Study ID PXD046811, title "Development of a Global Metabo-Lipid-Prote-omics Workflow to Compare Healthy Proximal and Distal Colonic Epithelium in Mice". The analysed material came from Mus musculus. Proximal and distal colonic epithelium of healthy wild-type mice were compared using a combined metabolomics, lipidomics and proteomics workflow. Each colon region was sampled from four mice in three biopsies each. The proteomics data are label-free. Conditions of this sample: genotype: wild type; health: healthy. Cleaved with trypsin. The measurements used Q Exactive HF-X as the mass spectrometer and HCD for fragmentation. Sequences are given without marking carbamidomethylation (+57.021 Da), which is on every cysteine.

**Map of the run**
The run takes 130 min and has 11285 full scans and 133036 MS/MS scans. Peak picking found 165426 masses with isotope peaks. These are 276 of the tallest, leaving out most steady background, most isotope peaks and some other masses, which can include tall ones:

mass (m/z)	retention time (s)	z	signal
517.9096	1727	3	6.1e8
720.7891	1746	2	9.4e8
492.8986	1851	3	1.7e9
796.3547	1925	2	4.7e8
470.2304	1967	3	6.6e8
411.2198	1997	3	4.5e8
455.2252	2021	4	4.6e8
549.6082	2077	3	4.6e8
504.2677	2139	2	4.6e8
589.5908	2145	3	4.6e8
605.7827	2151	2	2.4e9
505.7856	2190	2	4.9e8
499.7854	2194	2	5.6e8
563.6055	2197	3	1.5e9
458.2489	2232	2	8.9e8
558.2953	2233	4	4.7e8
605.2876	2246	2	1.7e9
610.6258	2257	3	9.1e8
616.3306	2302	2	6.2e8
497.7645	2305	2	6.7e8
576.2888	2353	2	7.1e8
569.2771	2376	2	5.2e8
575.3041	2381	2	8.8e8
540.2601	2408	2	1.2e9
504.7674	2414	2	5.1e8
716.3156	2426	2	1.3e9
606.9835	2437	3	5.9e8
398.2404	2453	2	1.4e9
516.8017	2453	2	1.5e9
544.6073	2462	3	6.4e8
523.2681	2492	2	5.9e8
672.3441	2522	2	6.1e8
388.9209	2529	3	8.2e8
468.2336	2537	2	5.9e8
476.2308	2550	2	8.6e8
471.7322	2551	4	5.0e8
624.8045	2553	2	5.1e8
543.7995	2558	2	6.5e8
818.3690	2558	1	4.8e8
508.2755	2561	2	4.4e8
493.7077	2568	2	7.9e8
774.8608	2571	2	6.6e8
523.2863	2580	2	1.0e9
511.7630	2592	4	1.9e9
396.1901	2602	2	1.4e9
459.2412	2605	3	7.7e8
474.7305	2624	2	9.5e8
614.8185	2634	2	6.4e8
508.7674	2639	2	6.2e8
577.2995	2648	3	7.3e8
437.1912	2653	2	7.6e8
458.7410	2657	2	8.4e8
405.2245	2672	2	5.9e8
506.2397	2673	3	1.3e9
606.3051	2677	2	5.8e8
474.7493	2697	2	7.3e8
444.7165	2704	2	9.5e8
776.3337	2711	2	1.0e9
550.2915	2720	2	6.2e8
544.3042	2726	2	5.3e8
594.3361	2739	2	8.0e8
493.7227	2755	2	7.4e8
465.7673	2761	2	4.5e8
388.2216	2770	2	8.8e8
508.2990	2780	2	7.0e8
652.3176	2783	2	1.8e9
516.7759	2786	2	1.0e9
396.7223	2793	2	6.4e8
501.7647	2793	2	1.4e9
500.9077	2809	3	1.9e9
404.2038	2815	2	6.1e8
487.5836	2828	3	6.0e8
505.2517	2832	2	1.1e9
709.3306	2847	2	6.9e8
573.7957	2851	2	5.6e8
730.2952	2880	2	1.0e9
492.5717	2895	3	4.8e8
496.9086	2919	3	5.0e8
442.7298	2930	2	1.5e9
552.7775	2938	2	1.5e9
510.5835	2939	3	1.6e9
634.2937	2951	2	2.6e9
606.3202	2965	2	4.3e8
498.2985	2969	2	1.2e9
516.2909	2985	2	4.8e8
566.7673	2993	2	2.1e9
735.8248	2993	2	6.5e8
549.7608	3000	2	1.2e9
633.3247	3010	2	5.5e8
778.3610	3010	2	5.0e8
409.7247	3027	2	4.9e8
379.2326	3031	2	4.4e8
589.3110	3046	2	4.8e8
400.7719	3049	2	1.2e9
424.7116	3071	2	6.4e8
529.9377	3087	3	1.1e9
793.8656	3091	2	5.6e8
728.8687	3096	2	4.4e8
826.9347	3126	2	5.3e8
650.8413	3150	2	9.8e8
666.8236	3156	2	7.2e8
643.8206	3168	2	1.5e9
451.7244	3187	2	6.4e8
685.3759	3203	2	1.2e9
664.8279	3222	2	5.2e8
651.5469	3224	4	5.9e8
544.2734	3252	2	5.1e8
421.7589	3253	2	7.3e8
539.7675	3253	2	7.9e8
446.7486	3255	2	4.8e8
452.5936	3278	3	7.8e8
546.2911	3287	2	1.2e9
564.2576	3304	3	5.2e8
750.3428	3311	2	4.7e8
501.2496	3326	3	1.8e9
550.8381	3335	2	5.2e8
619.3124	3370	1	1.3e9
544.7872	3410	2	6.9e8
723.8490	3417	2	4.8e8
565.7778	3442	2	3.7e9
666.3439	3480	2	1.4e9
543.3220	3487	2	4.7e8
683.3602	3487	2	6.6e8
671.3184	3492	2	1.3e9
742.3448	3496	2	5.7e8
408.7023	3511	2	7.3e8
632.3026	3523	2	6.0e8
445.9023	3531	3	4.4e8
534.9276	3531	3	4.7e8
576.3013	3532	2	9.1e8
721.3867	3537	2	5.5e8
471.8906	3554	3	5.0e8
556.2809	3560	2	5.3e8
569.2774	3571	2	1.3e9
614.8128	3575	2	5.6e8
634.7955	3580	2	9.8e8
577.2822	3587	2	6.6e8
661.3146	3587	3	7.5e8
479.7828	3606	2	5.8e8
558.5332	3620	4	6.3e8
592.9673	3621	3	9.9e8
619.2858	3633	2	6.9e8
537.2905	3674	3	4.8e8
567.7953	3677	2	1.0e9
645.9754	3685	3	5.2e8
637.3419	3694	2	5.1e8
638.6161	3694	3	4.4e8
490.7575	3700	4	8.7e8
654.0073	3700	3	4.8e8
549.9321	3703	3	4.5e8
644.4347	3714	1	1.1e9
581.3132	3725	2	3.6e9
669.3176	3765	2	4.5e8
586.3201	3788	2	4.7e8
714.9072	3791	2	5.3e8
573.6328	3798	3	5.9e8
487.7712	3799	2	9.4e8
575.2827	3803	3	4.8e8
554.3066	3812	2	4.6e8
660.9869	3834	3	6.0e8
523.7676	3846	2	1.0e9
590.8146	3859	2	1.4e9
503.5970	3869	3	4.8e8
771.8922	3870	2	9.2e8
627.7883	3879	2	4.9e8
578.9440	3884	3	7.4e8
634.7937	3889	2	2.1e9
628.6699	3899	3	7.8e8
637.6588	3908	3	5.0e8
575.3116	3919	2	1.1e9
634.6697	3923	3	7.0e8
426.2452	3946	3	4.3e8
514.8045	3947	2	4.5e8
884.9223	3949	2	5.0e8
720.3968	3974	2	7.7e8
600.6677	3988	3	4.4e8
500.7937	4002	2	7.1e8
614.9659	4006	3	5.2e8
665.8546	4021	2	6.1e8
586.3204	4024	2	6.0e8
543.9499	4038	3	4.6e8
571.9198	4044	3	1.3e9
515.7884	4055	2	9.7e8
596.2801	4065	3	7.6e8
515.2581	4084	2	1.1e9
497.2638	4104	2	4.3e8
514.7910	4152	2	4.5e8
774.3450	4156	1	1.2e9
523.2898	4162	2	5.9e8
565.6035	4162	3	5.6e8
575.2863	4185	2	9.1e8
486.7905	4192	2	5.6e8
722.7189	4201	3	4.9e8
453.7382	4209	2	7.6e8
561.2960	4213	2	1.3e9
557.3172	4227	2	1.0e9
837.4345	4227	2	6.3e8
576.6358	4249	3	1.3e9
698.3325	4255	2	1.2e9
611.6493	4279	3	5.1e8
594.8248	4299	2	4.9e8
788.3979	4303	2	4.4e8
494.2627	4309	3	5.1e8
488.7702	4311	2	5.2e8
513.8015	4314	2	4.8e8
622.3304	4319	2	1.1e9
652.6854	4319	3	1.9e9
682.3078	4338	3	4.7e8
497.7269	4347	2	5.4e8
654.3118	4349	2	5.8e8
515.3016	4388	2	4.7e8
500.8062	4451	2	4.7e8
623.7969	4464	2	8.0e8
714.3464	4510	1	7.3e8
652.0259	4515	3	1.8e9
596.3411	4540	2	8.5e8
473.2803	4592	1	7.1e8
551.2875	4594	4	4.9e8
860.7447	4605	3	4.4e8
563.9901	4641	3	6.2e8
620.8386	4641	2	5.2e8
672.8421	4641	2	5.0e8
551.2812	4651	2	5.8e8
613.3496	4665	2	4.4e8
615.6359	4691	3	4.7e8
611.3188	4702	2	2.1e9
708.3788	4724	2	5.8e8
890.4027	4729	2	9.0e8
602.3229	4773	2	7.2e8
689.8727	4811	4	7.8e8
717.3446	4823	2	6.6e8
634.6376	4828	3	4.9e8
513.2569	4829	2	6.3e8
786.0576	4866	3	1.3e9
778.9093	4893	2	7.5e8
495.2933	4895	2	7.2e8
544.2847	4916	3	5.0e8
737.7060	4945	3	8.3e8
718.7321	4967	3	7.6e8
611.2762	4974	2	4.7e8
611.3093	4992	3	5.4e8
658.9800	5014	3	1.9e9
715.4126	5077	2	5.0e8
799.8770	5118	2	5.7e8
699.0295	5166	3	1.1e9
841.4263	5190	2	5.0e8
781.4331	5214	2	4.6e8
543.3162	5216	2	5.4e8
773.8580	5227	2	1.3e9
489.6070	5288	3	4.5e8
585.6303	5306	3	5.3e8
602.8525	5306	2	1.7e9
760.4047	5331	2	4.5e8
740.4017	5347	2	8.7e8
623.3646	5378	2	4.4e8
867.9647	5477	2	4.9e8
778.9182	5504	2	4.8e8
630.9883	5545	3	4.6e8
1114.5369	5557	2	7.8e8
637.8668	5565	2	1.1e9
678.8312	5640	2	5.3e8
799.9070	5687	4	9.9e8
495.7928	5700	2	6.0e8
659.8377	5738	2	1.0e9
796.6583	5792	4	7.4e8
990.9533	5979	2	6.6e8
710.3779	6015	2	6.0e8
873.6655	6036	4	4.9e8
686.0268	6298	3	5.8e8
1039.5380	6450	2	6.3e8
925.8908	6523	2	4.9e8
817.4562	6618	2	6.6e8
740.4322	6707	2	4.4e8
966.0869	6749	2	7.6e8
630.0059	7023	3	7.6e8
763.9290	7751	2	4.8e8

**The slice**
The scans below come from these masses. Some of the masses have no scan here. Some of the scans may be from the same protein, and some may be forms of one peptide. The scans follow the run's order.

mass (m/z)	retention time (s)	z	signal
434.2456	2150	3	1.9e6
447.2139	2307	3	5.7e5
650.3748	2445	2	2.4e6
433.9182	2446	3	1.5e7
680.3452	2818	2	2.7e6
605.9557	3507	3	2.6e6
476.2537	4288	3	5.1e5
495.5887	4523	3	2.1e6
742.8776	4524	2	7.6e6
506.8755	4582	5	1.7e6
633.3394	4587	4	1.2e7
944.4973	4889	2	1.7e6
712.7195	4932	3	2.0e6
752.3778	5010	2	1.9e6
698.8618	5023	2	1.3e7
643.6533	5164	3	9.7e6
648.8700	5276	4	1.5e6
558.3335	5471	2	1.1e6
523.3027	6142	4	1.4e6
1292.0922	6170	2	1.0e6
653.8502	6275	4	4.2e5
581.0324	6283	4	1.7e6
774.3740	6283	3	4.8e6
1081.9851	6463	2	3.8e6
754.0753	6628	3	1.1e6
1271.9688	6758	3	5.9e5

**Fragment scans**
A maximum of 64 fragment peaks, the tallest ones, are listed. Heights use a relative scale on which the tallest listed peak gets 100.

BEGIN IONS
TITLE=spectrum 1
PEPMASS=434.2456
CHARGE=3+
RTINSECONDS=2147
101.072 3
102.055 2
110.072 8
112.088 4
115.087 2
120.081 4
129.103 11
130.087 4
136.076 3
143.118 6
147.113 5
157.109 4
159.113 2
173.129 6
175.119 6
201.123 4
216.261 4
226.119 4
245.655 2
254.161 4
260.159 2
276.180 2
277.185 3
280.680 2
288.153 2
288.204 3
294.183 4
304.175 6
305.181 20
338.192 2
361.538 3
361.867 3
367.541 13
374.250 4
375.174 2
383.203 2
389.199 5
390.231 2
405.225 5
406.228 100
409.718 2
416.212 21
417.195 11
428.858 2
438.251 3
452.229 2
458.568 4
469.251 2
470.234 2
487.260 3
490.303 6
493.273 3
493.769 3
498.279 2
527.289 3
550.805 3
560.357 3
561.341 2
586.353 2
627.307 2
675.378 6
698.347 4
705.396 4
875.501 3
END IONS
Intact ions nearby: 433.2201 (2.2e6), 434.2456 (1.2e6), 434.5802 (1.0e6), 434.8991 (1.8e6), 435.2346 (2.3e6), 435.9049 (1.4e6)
Ions assigned:
175.119  y1
374.250  y3
560.357  y5
280.680  y5^2+
675.378  y6
338.192  y6^2+
875.501  y8
438.251  y8^2+
550.805  y10^2+
367.541  y10^3+
201.123  b2
527.289  b5
157.109  y1-H2O
493.273  y9-H2O^2+
493.769  y9-NH3^2+
173.129  a2
101.072  imm Q
112.088  imm R-NH3
Interpretation: LSPQTVN(deam)SVAKR
Match confidence: 80%
Close rivals: something else (20%)
Protein: Sorcin (Sri, Q6P069), if the peptide is right

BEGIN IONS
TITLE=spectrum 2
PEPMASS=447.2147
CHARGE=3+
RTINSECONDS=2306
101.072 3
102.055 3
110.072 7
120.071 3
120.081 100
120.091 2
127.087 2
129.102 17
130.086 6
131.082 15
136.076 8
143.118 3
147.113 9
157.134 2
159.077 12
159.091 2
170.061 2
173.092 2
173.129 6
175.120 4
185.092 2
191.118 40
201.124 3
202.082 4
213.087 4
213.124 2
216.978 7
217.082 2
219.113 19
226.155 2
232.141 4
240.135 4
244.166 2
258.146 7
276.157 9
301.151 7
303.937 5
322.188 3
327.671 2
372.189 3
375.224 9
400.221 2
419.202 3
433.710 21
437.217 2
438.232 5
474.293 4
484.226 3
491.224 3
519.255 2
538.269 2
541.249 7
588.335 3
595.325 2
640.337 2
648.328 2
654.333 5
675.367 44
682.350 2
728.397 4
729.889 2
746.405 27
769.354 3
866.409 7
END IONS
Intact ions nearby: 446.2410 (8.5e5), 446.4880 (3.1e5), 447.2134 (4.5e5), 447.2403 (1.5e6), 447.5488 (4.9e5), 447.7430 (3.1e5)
Ions assigned:
175.120  y1
232.141  y2
484.226  y4
541.249  y5
654.333  y6
327.671  y6^2+
769.354  y7
866.409  y8
433.710  y8^2+
491.224  y9^2+
159.077  b2
258.146  b3
240.135  b3-H2O
131.082  a2
110.072  imm H
Interpretation: SAVTDPDLGHDGR
Match confidence: 99%
Close rivals: none found
Protein: Protein ITPRID2 (Itprid2, Q922B9)

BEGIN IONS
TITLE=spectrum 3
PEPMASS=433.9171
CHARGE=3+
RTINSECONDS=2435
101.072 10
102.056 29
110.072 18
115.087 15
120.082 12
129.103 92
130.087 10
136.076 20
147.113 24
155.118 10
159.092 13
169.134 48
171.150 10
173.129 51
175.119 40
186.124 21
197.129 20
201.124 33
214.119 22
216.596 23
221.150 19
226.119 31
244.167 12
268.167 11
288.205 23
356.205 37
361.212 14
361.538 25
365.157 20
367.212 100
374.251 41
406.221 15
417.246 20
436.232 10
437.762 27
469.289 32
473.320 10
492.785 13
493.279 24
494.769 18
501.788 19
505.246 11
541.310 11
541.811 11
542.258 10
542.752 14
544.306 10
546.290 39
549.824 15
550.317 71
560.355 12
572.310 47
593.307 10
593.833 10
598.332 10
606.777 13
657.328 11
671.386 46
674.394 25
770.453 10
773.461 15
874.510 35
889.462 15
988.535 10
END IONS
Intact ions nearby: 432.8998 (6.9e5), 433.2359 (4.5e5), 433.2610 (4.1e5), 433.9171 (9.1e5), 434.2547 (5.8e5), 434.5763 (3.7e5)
Ions assigned:
175.119  y1
374.251  y3
473.320  y4
560.355  y5
674.394  y6
773.461  y7
874.510  y8
437.762  y8^2+
501.788  y9^2+
550.317  y10^2+
367.212  y10^3+
593.833  y11^2+
201.124  b2
492.785  y9-H2O^2+
493.279  y9-NH3^2+
541.310  y10-H2O^2+
173.129  a2
101.072  imm Q
541.811  y10-H2O^2+ M+1
Interpretation: LSPQTVNSVAKR
Match confidence: 99%
Close rivals: none found
Protein: Sorcin (Sri, Q6P069)

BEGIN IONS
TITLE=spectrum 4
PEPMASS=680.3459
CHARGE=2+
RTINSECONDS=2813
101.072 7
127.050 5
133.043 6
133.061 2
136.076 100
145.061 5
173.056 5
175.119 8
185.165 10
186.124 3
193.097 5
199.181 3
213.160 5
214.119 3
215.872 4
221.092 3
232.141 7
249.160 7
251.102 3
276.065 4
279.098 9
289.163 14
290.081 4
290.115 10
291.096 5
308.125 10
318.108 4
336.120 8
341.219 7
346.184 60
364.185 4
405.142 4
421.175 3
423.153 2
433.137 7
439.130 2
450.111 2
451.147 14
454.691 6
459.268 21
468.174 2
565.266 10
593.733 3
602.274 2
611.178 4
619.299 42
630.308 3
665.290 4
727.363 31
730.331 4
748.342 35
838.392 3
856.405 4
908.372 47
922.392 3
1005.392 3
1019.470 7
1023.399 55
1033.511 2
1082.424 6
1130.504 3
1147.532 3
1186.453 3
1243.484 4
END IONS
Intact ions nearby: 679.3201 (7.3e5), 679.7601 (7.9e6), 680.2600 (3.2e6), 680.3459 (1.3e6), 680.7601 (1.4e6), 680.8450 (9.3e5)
Ions assigned:
630.308  y5
727.363  y6
364.185  y6^2+
856.405  y7
1019.470  y8
1147.532  y9
213.160  b2
341.219  b3
838.392  y7-H2O
1130.504  y9-NH3
565.266  y9-H2O^2+
185.165  a2
421.175  QYE internal
101.072  imm Q
136.076  imm Y
Interpretation: LVQYEPPQEEK
Match confidence: 99%
Close rivals: none found
Protein: c-Myc-binding protein (Mycbp, Q9EQS3)

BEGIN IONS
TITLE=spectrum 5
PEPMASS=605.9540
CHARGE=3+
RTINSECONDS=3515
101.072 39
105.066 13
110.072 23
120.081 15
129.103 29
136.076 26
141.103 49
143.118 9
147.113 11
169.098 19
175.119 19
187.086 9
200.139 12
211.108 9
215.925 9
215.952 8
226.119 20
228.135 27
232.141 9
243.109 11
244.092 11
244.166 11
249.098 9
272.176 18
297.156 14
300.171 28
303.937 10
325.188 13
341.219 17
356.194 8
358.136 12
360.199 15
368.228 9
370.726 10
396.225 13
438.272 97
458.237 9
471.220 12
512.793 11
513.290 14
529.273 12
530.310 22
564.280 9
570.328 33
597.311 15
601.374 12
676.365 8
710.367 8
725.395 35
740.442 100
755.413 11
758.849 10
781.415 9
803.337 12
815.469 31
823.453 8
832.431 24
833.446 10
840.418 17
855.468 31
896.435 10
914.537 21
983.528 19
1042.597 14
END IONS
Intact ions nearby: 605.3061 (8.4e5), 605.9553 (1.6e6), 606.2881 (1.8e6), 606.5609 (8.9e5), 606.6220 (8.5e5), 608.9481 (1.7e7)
Ions assigned:
147.113  y1
458.237  y4
529.273  y5
725.395  y7
840.418  y8
758.849  y14^2+
300.171  b2
129.103  y1-H2O
272.176  a2
101.072  imm Q
110.072  imm H
Interpretation: LWMAAM(ox)QQDPVASSHK
Match confidence: 60%
Close rivals: LWM(ox)AAMQQDPVASSHK (25%)
Protein: Glutathione S-transferase omega-1 (Gsto1, O09131)
Likely interfering peptide: APQVYTIPPPK (2+, m/z 605.85): b2 169.098, y2 244.166, b3 297.156, y3 341.219, b4 396.225, y4 438.272, y7 815.469, y8 914.537, y9 1042.597

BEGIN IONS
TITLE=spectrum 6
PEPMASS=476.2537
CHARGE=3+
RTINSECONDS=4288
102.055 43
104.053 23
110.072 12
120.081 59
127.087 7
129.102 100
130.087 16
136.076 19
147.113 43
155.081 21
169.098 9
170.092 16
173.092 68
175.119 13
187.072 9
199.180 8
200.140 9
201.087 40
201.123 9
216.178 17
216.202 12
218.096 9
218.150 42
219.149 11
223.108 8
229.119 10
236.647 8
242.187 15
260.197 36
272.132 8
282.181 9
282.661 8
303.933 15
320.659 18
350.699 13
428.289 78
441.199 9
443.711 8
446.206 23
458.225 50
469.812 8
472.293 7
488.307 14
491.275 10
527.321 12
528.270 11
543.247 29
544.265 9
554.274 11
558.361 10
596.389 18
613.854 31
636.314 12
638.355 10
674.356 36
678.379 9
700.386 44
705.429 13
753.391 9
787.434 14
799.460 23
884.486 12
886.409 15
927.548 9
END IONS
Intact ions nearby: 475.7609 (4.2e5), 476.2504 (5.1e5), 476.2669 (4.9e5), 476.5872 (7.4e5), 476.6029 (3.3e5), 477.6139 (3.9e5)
Ions assigned:
147.113  y1
260.197  y2
428.289  y4
674.356  y6
787.434  y7
884.486  y8
491.275  y9^2+
200.140  b2
446.206  b4
272.132  b5^2+
320.659  b6^2+
753.391  b7
129.102  y1-H2O
130.087  y1-NH3
242.187  y2-H2O
282.181  PAL internal
104.053  imm M
Interpretation: AKDMPPLMDPALK
Match confidence: 99%
Close rivals: none found
Protein: Glutathione S-transferase theta-3 (Gstt3, Q99L20)

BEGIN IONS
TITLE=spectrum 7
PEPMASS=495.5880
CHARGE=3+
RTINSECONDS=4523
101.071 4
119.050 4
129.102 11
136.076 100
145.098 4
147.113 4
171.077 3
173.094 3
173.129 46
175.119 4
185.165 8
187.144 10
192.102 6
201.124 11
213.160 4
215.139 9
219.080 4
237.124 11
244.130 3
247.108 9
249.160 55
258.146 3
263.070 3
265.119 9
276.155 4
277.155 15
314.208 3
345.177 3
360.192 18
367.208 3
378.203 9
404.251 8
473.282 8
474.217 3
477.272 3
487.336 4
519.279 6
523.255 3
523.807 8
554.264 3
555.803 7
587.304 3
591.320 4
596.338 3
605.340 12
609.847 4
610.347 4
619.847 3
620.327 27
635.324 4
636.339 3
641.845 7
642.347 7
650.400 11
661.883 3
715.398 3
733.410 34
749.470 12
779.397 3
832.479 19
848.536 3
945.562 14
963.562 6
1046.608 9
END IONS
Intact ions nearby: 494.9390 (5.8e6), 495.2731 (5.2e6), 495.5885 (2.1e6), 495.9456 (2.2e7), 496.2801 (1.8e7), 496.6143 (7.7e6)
Ions assigned:
147.113  y1
276.155  y2
404.251  y3
619.847  y11^2+
554.264  b5
129.102  y1-H2O
258.146  y2-H2O
219.080  a2
Interpretation: DMPPLMDPALKEK
Match confidence: 90%
Close rivals: none found
Protein: Glutathione S-transferase theta-3 (Gstt3, Q99L20)
Likely interfering peptide: TVTAM(ox)DVVYALKR (3+, m/z 494.94): y1 175.119, b2 201.124, y4 487.336, y5 650.400, y6 749.470, y7 848.536, y8 963.562

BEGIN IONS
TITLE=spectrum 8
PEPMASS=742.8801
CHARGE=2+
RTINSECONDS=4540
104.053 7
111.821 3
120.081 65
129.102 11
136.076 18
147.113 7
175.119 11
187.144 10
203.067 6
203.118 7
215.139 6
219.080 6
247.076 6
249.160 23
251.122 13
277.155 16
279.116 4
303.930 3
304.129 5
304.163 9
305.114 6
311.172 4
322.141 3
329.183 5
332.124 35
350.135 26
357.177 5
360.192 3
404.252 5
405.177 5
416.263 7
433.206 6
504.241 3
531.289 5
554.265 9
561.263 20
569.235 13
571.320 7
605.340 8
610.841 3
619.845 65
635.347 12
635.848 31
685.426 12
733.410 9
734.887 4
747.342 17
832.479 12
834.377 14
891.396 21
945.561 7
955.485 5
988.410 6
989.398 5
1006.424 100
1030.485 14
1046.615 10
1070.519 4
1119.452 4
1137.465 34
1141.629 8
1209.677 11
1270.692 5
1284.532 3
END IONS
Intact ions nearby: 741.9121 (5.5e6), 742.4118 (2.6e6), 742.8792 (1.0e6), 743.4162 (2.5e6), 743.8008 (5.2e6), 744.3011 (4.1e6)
The same neutral mass as scan 7, in a different charge state and at about the same time. Recurring here: scan 7's b5, y1, y3 and y11^2+.
Ions assigned:
147.113  y1
404.252  y3
685.426  y6
1141.629  y10
571.320  y10^2+
619.845  y11^2+
247.076  b2
554.265  b5
129.102  y1-H2O
610.841  y11-H2O^2+
219.080  a2
104.053  imm M
Interpretation: DMPPLMDPALKEK
Match confidence: 99%
Close rivals: none found
Protein: Glutathione S-transferase theta-3 (Gstt3, Q99L20)
Likely interfering peptide: YLYTLVITDKEK (2+, m/z 743.42): b2 277.155, y6 733.410, y7 832.479, y8 945.561, y9 1046.615, y10 1209.677

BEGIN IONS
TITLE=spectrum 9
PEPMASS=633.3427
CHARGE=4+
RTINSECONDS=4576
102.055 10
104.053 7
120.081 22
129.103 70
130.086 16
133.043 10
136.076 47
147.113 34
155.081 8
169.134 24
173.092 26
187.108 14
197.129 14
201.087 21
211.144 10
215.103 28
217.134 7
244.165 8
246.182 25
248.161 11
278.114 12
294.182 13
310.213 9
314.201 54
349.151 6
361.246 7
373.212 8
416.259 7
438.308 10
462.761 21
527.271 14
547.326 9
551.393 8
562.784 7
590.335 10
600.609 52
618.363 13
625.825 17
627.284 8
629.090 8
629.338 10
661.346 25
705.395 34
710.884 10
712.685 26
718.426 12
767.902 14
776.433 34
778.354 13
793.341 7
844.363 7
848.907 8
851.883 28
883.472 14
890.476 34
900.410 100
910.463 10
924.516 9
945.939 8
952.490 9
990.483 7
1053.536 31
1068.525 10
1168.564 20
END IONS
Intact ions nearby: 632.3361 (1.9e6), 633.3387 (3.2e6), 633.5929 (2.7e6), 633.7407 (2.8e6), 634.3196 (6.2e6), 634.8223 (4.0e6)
Ions assigned:
147.113  y1
244.165  y2
314.201  y5^2+
625.825  y10^2+
661.346  y11^2+
710.884  y12^2+
767.902  y13^2+
910.463  y16^2+
990.483  y17^2+
438.308  b4
551.393  b5
883.472  b8
952.490  b17^2+
129.103  y1-H2O
130.086  y1-NH3
211.144  b4-NH3^2+
629.090  precursor-NH3^4+
310.213  PLV internal
102.055  imm E
133.043  imm C(cam)
629.338  precursor-NH3^4+ M+1
Interpretation: KPLVLCGDLNVAHEEIDLRNPK
Match confidence: 99%
Close rivals: none found
Protein: DNA repair nuclease/redox regulator APEX1 (Apex1, P28352)

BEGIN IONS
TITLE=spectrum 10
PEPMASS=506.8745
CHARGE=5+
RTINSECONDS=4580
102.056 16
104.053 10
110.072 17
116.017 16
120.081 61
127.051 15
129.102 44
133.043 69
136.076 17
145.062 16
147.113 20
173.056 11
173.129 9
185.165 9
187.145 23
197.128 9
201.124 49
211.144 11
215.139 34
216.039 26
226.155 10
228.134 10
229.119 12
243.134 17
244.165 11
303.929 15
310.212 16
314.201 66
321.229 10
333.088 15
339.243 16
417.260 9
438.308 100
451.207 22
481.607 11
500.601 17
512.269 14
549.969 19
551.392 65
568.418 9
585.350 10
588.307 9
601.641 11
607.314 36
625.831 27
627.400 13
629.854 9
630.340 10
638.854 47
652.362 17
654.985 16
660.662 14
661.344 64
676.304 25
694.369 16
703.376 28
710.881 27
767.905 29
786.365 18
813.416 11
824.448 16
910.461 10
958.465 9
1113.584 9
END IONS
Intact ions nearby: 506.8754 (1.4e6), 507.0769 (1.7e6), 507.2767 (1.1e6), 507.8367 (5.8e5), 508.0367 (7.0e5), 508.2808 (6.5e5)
The same neutral mass as scan 9, in a different charge state and at about the same time. Recurring here: scan 9's y1, y2, y5^2+, y10^2+, y11^2+, y12^2+, y13^2+ and y16^2+.
Ions assigned:
147.113  y1
244.165  y2
627.400  y5
314.201  y5^2+
1113.584  y9
625.831  y10^2+
661.344  y11^2+
710.881  y12^2+
767.905  y13^2+
512.269  y13^3+
824.448  y14^2+
549.969  y14^3+
588.307  y15^3+
910.461  y16^2+
607.314  y16^3+
660.662  y17^3+
226.155  b2
339.243  b3
438.308  b4
551.392  b5
129.102  y1-H2O
321.229  b3-H2O
211.144  b4-NH3^2+
145.062  GD-CO internal
173.056  GD internal
201.124  DL-CO internal
215.139  EI-CO internal
228.134  LN internal
229.119  DL internal
243.134  EI internal
310.212  PLV internal
333.088  CGD internal
102.056  imm E
110.072  imm H
133.043  imm C(cam)
Interpretation: KPLVLCGDLNVAHEEIDLRNPK
Match confidence: 99%
Close rivals: none found
Protein: DNA repair nuclease/redox regulator APEX1 (Apex1, P28352)

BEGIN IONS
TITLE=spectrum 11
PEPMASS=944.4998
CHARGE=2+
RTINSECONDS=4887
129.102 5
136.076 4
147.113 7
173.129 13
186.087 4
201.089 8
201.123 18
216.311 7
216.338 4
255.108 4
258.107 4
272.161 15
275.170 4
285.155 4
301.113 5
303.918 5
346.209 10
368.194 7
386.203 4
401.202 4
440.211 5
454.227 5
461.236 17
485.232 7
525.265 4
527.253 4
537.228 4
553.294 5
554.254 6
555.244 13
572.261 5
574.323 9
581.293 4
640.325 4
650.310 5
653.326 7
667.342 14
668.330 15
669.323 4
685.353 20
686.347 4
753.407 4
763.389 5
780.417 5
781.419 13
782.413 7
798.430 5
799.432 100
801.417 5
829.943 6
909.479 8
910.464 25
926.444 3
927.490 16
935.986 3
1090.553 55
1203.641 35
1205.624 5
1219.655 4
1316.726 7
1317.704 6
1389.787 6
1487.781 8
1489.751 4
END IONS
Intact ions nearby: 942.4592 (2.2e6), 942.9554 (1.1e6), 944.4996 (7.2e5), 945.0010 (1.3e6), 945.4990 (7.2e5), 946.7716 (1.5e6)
Ions assigned:
147.113  y1
275.170  y2
346.209  y3
461.236  y4
574.323  y5
799.432  y7
927.490  y8
1090.553  y9
1203.641  y10
1316.726  y11
1487.781  y13
201.123  b2
272.161  b3
401.202  b4
572.261  b6
685.353  b7
798.430  b8
129.102  y1-H2O
782.413  y7-NH3
909.479  y8-H2O
910.464  y8-NH3
440.211  b5-H2O
554.254  b6-H2O
555.244  b6-NH3
667.342  b7-H2O
668.330  b7-NH3
780.417  b8-H2O
781.419  b8-NH3
173.129  a2
935.986  precursor-NH3^2+
201.089  AE internal
258.107  AEG internal
285.155  GNL internal
301.113  EGN internal
454.227  PQLD internal
525.265  PQLDA internal
653.326  PQLDAQ internal
136.076  imm Y
Interpretation: SLAEGNLLYQPQLDAQK
Match confidence: 99%
Close rivals: none found
Protein: Vacuolar protein sorting-associated protein 37B (Vps37b, Q8R0J7)

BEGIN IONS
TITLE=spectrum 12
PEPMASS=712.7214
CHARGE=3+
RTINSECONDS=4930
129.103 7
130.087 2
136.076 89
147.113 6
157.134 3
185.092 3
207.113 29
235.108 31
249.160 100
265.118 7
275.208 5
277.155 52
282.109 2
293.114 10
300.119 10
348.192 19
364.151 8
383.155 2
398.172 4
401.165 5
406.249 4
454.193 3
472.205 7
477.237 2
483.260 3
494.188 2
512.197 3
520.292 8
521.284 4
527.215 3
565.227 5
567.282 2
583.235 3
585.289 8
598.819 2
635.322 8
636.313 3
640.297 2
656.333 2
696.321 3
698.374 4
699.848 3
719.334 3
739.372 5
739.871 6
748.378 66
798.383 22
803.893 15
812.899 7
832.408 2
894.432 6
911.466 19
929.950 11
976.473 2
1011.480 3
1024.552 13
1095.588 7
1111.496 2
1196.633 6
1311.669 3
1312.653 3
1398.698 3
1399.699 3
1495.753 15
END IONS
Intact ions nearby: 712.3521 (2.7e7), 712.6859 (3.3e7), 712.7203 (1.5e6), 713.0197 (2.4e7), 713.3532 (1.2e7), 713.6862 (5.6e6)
Ions assigned: -
Interpretation: not identified

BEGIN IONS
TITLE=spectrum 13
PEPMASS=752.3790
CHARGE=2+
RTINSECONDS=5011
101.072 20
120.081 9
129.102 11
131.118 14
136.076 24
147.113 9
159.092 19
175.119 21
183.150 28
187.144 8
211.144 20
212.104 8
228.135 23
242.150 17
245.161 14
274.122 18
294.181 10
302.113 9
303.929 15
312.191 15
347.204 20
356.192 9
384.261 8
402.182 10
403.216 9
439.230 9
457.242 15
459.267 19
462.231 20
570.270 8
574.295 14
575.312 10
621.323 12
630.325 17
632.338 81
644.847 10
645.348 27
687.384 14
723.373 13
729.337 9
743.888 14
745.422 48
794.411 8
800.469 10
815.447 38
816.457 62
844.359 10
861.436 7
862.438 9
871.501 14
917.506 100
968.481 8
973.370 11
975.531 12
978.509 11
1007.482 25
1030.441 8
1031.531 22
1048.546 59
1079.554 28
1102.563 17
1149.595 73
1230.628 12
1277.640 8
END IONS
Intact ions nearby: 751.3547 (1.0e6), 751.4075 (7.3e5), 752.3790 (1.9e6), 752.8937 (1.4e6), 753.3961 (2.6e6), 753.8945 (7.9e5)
Ions assigned:
175.119  y1
459.267  y4
574.295  y5
687.384  y6
800.469  y7
871.501  y8
1031.531  y9
1102.563  y10
1230.628  y11
274.122  b2
402.182  b3
101.072  imm Q
Interpretation: LCQACALLDGLNR
Match confidence: 90%
Close rivals: none found
Protein: Cytoplasmic tRNA 2-thiolation protein 1 (Ctu1, Q99J10)

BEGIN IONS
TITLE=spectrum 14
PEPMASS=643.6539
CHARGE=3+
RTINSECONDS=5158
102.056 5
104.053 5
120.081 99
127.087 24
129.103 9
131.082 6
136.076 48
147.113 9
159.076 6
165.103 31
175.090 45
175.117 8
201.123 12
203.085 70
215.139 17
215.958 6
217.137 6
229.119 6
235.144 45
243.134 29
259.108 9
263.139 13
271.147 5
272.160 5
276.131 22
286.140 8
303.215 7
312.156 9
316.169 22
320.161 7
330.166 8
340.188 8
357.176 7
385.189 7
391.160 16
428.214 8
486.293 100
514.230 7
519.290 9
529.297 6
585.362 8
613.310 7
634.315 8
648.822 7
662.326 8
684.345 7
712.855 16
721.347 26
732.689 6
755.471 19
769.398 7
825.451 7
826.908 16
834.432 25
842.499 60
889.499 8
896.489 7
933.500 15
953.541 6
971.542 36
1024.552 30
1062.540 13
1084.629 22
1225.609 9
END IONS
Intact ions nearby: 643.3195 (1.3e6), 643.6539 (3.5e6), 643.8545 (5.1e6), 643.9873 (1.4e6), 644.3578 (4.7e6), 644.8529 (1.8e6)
Ions assigned: -
Interpretation: none found
Part of the spectrum fits: AMLESIGVPLEK (2+, m/z 643.86): y1 147.113, b2 203.085, b3 316.169, y4 486.293, y5 585.362, y7 755.471, y8 842.499, y9 971.542, y10 1084.629

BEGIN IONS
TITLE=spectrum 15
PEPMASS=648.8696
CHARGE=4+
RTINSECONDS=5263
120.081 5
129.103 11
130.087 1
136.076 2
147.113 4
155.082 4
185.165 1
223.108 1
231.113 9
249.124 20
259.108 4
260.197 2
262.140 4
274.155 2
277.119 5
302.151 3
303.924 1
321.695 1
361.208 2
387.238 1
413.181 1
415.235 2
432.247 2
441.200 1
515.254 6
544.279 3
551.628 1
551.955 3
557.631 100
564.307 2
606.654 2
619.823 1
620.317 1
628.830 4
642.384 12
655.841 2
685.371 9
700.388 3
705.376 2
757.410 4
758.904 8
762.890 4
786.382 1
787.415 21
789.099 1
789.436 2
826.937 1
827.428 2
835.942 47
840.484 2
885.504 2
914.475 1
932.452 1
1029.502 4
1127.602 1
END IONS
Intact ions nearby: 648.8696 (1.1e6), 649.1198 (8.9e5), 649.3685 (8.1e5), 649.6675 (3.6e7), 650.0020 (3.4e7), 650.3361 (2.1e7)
Ions assigned: -
Interpretation: not identified
Part of the spectrum fits: EFPGFLENQKDPLAVDK (3+, m/z 649.67): y1 147.113, y2 262.140, b2 277.119, y3 361.208, y4 432.247, y6 642.384, y7 757.410, y8 885.504, y10 1127.602

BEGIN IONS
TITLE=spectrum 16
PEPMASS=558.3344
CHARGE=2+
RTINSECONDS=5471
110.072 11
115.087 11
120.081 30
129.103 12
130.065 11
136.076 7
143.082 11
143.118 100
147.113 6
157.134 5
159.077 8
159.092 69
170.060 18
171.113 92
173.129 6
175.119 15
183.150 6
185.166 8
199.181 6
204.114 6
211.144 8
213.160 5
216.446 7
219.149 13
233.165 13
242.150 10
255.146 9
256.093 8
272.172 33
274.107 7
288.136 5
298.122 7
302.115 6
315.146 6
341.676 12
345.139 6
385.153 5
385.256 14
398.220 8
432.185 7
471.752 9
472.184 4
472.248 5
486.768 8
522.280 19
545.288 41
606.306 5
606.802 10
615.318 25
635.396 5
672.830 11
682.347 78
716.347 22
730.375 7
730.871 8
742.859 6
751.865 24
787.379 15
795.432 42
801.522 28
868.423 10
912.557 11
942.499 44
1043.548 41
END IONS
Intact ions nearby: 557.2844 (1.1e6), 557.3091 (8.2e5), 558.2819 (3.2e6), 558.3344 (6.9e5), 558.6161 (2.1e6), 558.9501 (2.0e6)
Ions assigned:
175.119  y1
801.522  y7
315.146  b2
912.557  y8-NH3
298.122  b2-NH3
385.153  b3-NH3
159.092  imm W
Interpretation: WQSLVLTIR
Match confidence: 90%
Close rivals: none found
Protein: CDK5 regulatory subunit-associated protein 3 (Cdk5rap3, Q99LM2)
Likely interfering peptide: VAASDWTFLHCLPR (3+, m/z 558.28): b2 171.113, b3 242.150, y2 272.172, y3 385.256, y4 545.288, y5 682.347, y6 795.432, y7 942.499, y8 1043.548

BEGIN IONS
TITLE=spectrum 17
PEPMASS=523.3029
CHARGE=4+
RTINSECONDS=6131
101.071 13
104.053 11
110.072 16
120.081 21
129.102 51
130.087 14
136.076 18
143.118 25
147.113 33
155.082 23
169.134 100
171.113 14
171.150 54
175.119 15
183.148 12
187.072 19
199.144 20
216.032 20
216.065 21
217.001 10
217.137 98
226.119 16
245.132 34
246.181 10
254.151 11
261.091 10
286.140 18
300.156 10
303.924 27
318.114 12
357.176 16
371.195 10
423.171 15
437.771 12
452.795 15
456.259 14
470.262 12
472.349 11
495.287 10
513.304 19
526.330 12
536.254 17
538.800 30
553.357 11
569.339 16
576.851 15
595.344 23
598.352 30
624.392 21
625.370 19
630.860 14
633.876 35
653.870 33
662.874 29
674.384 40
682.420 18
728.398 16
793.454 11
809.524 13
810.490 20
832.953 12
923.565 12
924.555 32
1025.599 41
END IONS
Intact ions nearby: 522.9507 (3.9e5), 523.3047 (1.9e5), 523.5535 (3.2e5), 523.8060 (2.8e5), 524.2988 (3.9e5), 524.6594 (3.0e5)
Ions assigned:
147.113  y1
456.259  y4
569.339  y5
682.420  y6
810.490  y7
923.565  y8
832.953  y15^2+
199.144  b2
129.102  y1-H2O
130.087  y1-NH3
793.454  y7-NH3
171.150  a2
101.071  imm Q
110.072  imm H
Interpretation: VVVKAPDEDTLIQLLTHAK
Match confidence: 90%
Close rivals: none found
Protein: Peptidyl-tRNA hydrolase 2, mitochondrial (Ptrh2, Q8R2Y8)
Likely interfering peptide: LMEGITDSLHLLVK (3+, m/z 523.63): b2 245.132, y2 246.181, y4 472.349, y7 809.524, y8 924.555, y9 1025.599

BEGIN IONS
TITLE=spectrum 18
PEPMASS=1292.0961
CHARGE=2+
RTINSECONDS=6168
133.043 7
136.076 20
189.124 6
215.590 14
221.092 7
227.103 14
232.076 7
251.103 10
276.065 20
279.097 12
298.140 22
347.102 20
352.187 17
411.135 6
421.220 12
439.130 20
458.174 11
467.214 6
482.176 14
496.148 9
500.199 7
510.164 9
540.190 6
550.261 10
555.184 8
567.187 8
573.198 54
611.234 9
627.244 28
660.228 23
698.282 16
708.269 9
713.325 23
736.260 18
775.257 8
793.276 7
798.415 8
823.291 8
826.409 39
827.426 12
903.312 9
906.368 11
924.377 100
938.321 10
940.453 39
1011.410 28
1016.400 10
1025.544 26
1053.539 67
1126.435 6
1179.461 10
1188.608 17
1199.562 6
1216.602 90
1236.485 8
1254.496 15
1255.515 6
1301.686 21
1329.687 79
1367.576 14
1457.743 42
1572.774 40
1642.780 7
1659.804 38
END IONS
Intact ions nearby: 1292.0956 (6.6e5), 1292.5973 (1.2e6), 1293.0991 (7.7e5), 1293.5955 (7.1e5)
Ions assigned:
189.124  y2
352.187  y3
467.214  y4
627.244  y5
698.282  y6
924.377  y8
1011.410  y9
1126.435  y10
1254.496  y11
1367.576  y12
421.220  b3
550.261  b4
713.325  b5
826.409  b6
940.453  b7
1053.539  b8
1216.602  b9
1329.687  b10
1457.743  b11
1572.774  b12
1659.804  b13
906.368  y8-H2O
1236.485  y11-H2O
1642.780  b13-NH3
798.415  a6
1025.544  a8
1188.608  a9
1301.686  a10
221.092  YG internal
227.103  PE internal
232.076  AC internal
251.103  DY-CO internal
276.065  CD internal
279.097  DY internal
298.140  PEA internal
347.102  ACD internal
439.130  CDY internal
458.174  PEAC internal
496.148  CDYG internal
510.164  ACDY internal
573.198  PEACD internal
736.260  PEACDY internal
133.043  imm C(cam)
136.076  imm Y
Interpretation: TYREYLNLYLQDSPEACDYGL
Match confidence: 99%
Close rivals: none found
Protein: Glutathione S-transferase omega-1 (Gsto1, O09131)

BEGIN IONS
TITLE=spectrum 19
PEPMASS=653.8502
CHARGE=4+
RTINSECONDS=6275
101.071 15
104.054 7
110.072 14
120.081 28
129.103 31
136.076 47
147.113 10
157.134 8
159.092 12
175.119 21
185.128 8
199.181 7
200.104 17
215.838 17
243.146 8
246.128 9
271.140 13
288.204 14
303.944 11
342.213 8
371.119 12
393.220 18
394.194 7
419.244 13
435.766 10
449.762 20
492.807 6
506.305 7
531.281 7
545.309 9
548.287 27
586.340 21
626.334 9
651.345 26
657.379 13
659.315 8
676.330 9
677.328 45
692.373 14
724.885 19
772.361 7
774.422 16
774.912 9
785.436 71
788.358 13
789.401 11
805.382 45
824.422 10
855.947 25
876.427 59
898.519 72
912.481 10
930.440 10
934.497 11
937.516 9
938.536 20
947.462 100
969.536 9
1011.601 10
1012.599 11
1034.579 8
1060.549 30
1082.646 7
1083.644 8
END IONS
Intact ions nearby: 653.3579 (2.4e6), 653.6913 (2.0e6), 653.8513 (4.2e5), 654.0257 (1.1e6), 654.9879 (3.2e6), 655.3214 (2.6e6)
Ions assigned:
147.113  y1
545.309  y9^2+
651.345  y11^2+
724.885  y12^2+
774.422  y13^2+
855.947  y14^2+
912.481  y15^2+
676.330  b6
789.401  b7
129.103  y1-H2O
659.315  b6-NH3
120.081  imm F
136.076  imm Y
Interpretation: LGDLNYLIYVFPDRPKDEVFAK
Match confidence: 90%
Close rivals: none found
Protein: Signal transducer and activator of transcription 5A (Stat5a, P42230)

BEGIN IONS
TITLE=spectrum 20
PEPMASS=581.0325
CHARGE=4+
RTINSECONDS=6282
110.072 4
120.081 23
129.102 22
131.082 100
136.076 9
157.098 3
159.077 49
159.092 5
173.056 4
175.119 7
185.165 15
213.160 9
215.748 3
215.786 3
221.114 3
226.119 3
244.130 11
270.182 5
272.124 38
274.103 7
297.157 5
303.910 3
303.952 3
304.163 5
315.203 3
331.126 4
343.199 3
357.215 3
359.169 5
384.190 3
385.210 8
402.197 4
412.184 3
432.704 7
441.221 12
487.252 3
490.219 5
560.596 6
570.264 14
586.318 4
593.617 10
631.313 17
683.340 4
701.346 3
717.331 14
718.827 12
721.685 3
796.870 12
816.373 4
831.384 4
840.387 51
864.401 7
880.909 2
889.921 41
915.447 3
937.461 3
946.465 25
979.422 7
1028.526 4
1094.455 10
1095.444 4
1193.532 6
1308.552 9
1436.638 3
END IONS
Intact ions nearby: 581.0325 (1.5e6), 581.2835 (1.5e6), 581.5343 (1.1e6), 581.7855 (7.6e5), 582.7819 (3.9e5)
Ions assigned:
175.119  y1
304.163  y2
441.221  y3
221.114  y3^2+
570.264  y4
717.331  y5
359.169  y5^2+
864.401  y6
432.704  y6^2+
979.422  y7
490.219  y7^2+
1094.455  y8
1193.532  y9
1308.552  y10
1436.638  y11
718.827  y11^2+
796.870  y13^2+
840.387  y14^2+
560.596  y14^3+
889.921  y15^2+
593.617  y15^3+
946.465  y16^2+
631.313  y16^3+
683.340  y18^3+
721.685  y19^3+
159.077  b2
274.103  b3
331.126  b4
831.384  y14-H2O^2+
880.909  y15-H2O^2+
937.461  y16-H2O^2+
412.184  b5-H2O
131.082  a2
129.102  GV-CO internal
157.098  GV internal
173.056  DG internal
185.165  VI-CO internal
213.160  VI internal
244.130  KD internal
270.182  GVI internal
272.124  DGV internal
343.199  VKD internal
357.215  IVSG internal
385.210  DGVI internal
110.072  imm H
120.081  imm F
Interpretation: SADGVIVSGVKDVDDFFEHER
Match confidence: 99%
Close rivals: none found
Protein: Sorting nexin-6 (Snx6, Q6P8X1)

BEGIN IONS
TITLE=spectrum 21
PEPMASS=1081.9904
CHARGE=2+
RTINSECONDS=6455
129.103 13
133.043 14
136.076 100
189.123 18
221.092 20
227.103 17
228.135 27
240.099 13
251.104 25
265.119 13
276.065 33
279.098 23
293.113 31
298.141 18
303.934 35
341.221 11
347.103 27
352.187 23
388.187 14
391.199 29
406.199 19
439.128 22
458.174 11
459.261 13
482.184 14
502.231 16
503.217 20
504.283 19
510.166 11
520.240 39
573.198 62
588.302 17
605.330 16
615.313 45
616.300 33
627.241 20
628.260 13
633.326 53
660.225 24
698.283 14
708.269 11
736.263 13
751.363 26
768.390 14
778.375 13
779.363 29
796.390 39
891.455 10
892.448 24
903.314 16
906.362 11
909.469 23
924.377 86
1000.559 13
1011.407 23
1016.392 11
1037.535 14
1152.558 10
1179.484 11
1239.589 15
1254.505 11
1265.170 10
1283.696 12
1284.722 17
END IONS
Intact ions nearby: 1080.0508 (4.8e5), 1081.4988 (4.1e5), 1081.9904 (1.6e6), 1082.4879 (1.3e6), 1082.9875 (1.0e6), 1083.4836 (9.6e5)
Against scan 18, the neutral mass is about 420.21 Da lighter. Recurring here: that scan's y2, y3, y5, y6, y8, y9 and y11. Moved by the same mass: that scan's b5 to 293.113 (b2 here), b6 to 406.199 (b3 here), b7 to 520.240 (b4 here), b8 to 633.326 (b5 here), b9 to 796.390 (b6 here).
Ions assigned:
189.123  y2
352.187  y3
627.241  y5
698.283  y6
924.377  y8
1011.407  y9
1254.505  y11
293.113  b2
406.199  b3
520.240  b4
633.326  b5
796.390  b6
909.469  b7
1037.535  b8
1152.558  b9
1239.589  b10
906.362  y8-H2O
388.187  b3-H2O
502.231  b4-H2O
503.217  b4-NH3
615.313  b5-H2O
616.300  b5-NH3
778.375  b6-H2O
779.363  b6-NH3
891.455  b7-H2O
892.448  b7-NH3
265.119  a2
605.330  a5
768.390  a6
221.092  YG internal
227.103  PE internal
228.135  LN internal
251.104  DY-CO internal
276.065  CD internal
279.098  DY internal
298.141  PEA internal
341.221  LNL internal
347.103  ACD internal
391.199  YLN internal
439.128  CDY internal
458.174  PEAC internal
504.283  YLNL internal
510.166  ACDY internal
573.198  PEACD internal
736.263  PEACDY internal
133.043  imm C(cam)
136.076  imm Y
Interpretation: EYLNLYLQDSPEACDYGL
Match confidence: 90%
Close rivals: none found
Protein: Glutathione S-transferase omega-1 (Gsto1, O09131)

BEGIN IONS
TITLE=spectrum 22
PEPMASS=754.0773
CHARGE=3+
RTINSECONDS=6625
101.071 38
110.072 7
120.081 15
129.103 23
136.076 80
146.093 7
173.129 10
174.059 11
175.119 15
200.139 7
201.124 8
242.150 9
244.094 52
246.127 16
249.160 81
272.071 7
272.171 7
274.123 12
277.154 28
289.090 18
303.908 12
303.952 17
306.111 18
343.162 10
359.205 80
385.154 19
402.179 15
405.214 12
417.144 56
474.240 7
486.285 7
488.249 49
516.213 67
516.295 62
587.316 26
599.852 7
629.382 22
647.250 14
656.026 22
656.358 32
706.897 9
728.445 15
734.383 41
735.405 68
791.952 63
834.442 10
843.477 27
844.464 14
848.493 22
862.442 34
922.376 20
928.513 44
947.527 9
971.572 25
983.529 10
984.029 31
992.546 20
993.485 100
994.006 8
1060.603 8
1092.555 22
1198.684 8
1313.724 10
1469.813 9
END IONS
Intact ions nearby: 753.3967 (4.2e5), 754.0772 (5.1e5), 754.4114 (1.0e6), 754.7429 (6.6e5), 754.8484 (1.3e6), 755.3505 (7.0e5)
Ions assigned:
175.119  y1
272.171  y2
516.295  y4
629.382  y5
728.445  y6
843.477  y7
971.572  y8
486.285  y8^2+
1198.684  y10
599.852  y10^2+
1313.724  y11
706.897  y12^2+
1469.813  y13
735.405  y13^2+
791.952  y14^2+
848.493  y15^2+
928.513  y16^2+
992.546  y17^2+
277.154  b2
405.214  b3
983.529  y17-H2O^2+
984.029  y17-NH3^2+
249.160  a2
242.150  LQ internal
246.127  CI-CO internal
274.123  CI internal
343.162  DNI internal
402.179  LQC internal
101.071  imm Q
120.081  imm F
136.076  imm Y
Interpretation: YLQCILGVDNIKDVIPFPR
Match confidence: 99%
Close rivals: none found
Protein: Asparaginyl-tRNA synthetase (Nars2, Q8BGV0)

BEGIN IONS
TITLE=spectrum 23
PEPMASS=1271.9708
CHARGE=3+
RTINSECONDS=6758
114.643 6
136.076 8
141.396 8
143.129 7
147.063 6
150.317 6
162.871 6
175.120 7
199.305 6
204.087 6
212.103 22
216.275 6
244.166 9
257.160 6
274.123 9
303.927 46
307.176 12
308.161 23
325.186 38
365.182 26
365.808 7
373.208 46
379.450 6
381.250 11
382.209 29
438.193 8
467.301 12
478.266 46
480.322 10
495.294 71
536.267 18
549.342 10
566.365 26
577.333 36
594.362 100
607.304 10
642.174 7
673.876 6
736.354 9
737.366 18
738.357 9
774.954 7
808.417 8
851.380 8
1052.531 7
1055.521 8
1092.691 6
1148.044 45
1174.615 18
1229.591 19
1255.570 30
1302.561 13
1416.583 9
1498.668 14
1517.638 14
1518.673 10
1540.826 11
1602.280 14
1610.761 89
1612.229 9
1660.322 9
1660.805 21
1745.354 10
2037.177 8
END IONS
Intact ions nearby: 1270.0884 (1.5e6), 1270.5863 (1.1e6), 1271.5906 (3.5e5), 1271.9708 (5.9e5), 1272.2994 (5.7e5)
Ions assigned:
373.208  y3
536.267  y4
607.304  y5
736.354  y6
851.380  y7
1416.583  y11
1517.638  y12
1610.761  y28^2+
1660.322  y29^2+
1745.354  y31^2+
212.103  b2
325.186  b3
382.209  b4
495.294  b5
594.362  b6
1602.280  y28-NH3^2+
307.176  b3-H2O
308.161  b3-NH3
365.182  b4-NH3
478.266  b5-NH3
577.333  b6-NH3
467.301  a5
566.365  a6
381.250  PLGL internal
136.076  imm Y
Interpretation: NPLGLVPVLENSQGHLVTESVITCEYLDEAYPEK
Match confidence: 90%
Close rivals: none found
Protein: Glutathione S-transferase omega-1 (Gsto1, O09131)

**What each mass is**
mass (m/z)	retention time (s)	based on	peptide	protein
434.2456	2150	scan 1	LSPQTVN(deam)SVAKR (uncertain)	Sri, if the peptide is right
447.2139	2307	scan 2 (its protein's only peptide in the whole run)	SAVTDPDLGHDGR	Itprid2 (rests on one peptide)
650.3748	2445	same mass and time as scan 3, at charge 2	LSPQTVNSVAKR	Sri
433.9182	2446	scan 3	LSPQTVNSVAKR	Sri
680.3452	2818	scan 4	LVQYEPPQEEK	Mycbp
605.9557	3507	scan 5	LWMAAM(ox)QQDPVASSHK (site uncertain)	Gsto1
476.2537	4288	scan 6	AKDMPPLMDPALK	Gstt3
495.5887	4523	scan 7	DMPPLMDPALKEK	Gstt3
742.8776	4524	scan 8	DMPPLMDPALKEK	Gstt3
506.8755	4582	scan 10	KPLVLCGDLNVAHEEIDLRNPK	Apex1
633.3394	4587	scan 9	KPLVLCGDLNVAHEEIDLRNPK	Apex1
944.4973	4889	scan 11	SLAEGNLLYQPQLDAQK	Vps37b
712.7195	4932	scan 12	not assigned	-
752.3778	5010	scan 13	LCQACALLDGLNR	Ctu1
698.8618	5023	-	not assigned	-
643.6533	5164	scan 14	not assigned	-
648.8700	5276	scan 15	not assigned	-
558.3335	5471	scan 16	WQSLVLTIR	Cdk5rap3
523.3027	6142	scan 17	VVVKAPDEDTLIQLLTHAK	Ptrh2
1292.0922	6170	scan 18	TYREYLNLYLQDSPEACDYGL	Gsto1
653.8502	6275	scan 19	LGDLNYLIYVFPDRPKDEVFAK	Stat5a
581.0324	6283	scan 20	SADGVIVSGVKDVDDFFEHER	Snx6
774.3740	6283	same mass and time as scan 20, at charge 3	SADGVIVSGVKDVDDFFEHER	Snx6
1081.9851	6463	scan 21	EYLNLYLQDSPEACDYGL	Gsto1
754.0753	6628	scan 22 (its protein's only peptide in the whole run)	YLQCILGVDNIKDVIPFPR	Nars2 (rests on one peptide)
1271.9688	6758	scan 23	NPLGLVPVLENSQGHLVTESVITCEYLDEAYPEK	Gsto1

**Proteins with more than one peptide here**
- Scans 5, 18, 21 and 23: 4 peptides of Glutathione S-transferase omega-1 (Gsto1, O09131). These scans cover residues 67-100, 200-215 and 220-240 of its 240 residues.
- Scans 6, 7 and 8: 2 peptides of Glutathione S-transferase theta-3 (Gstt3, Q99L20). These scans cover residues 217-231 of its 241 residues.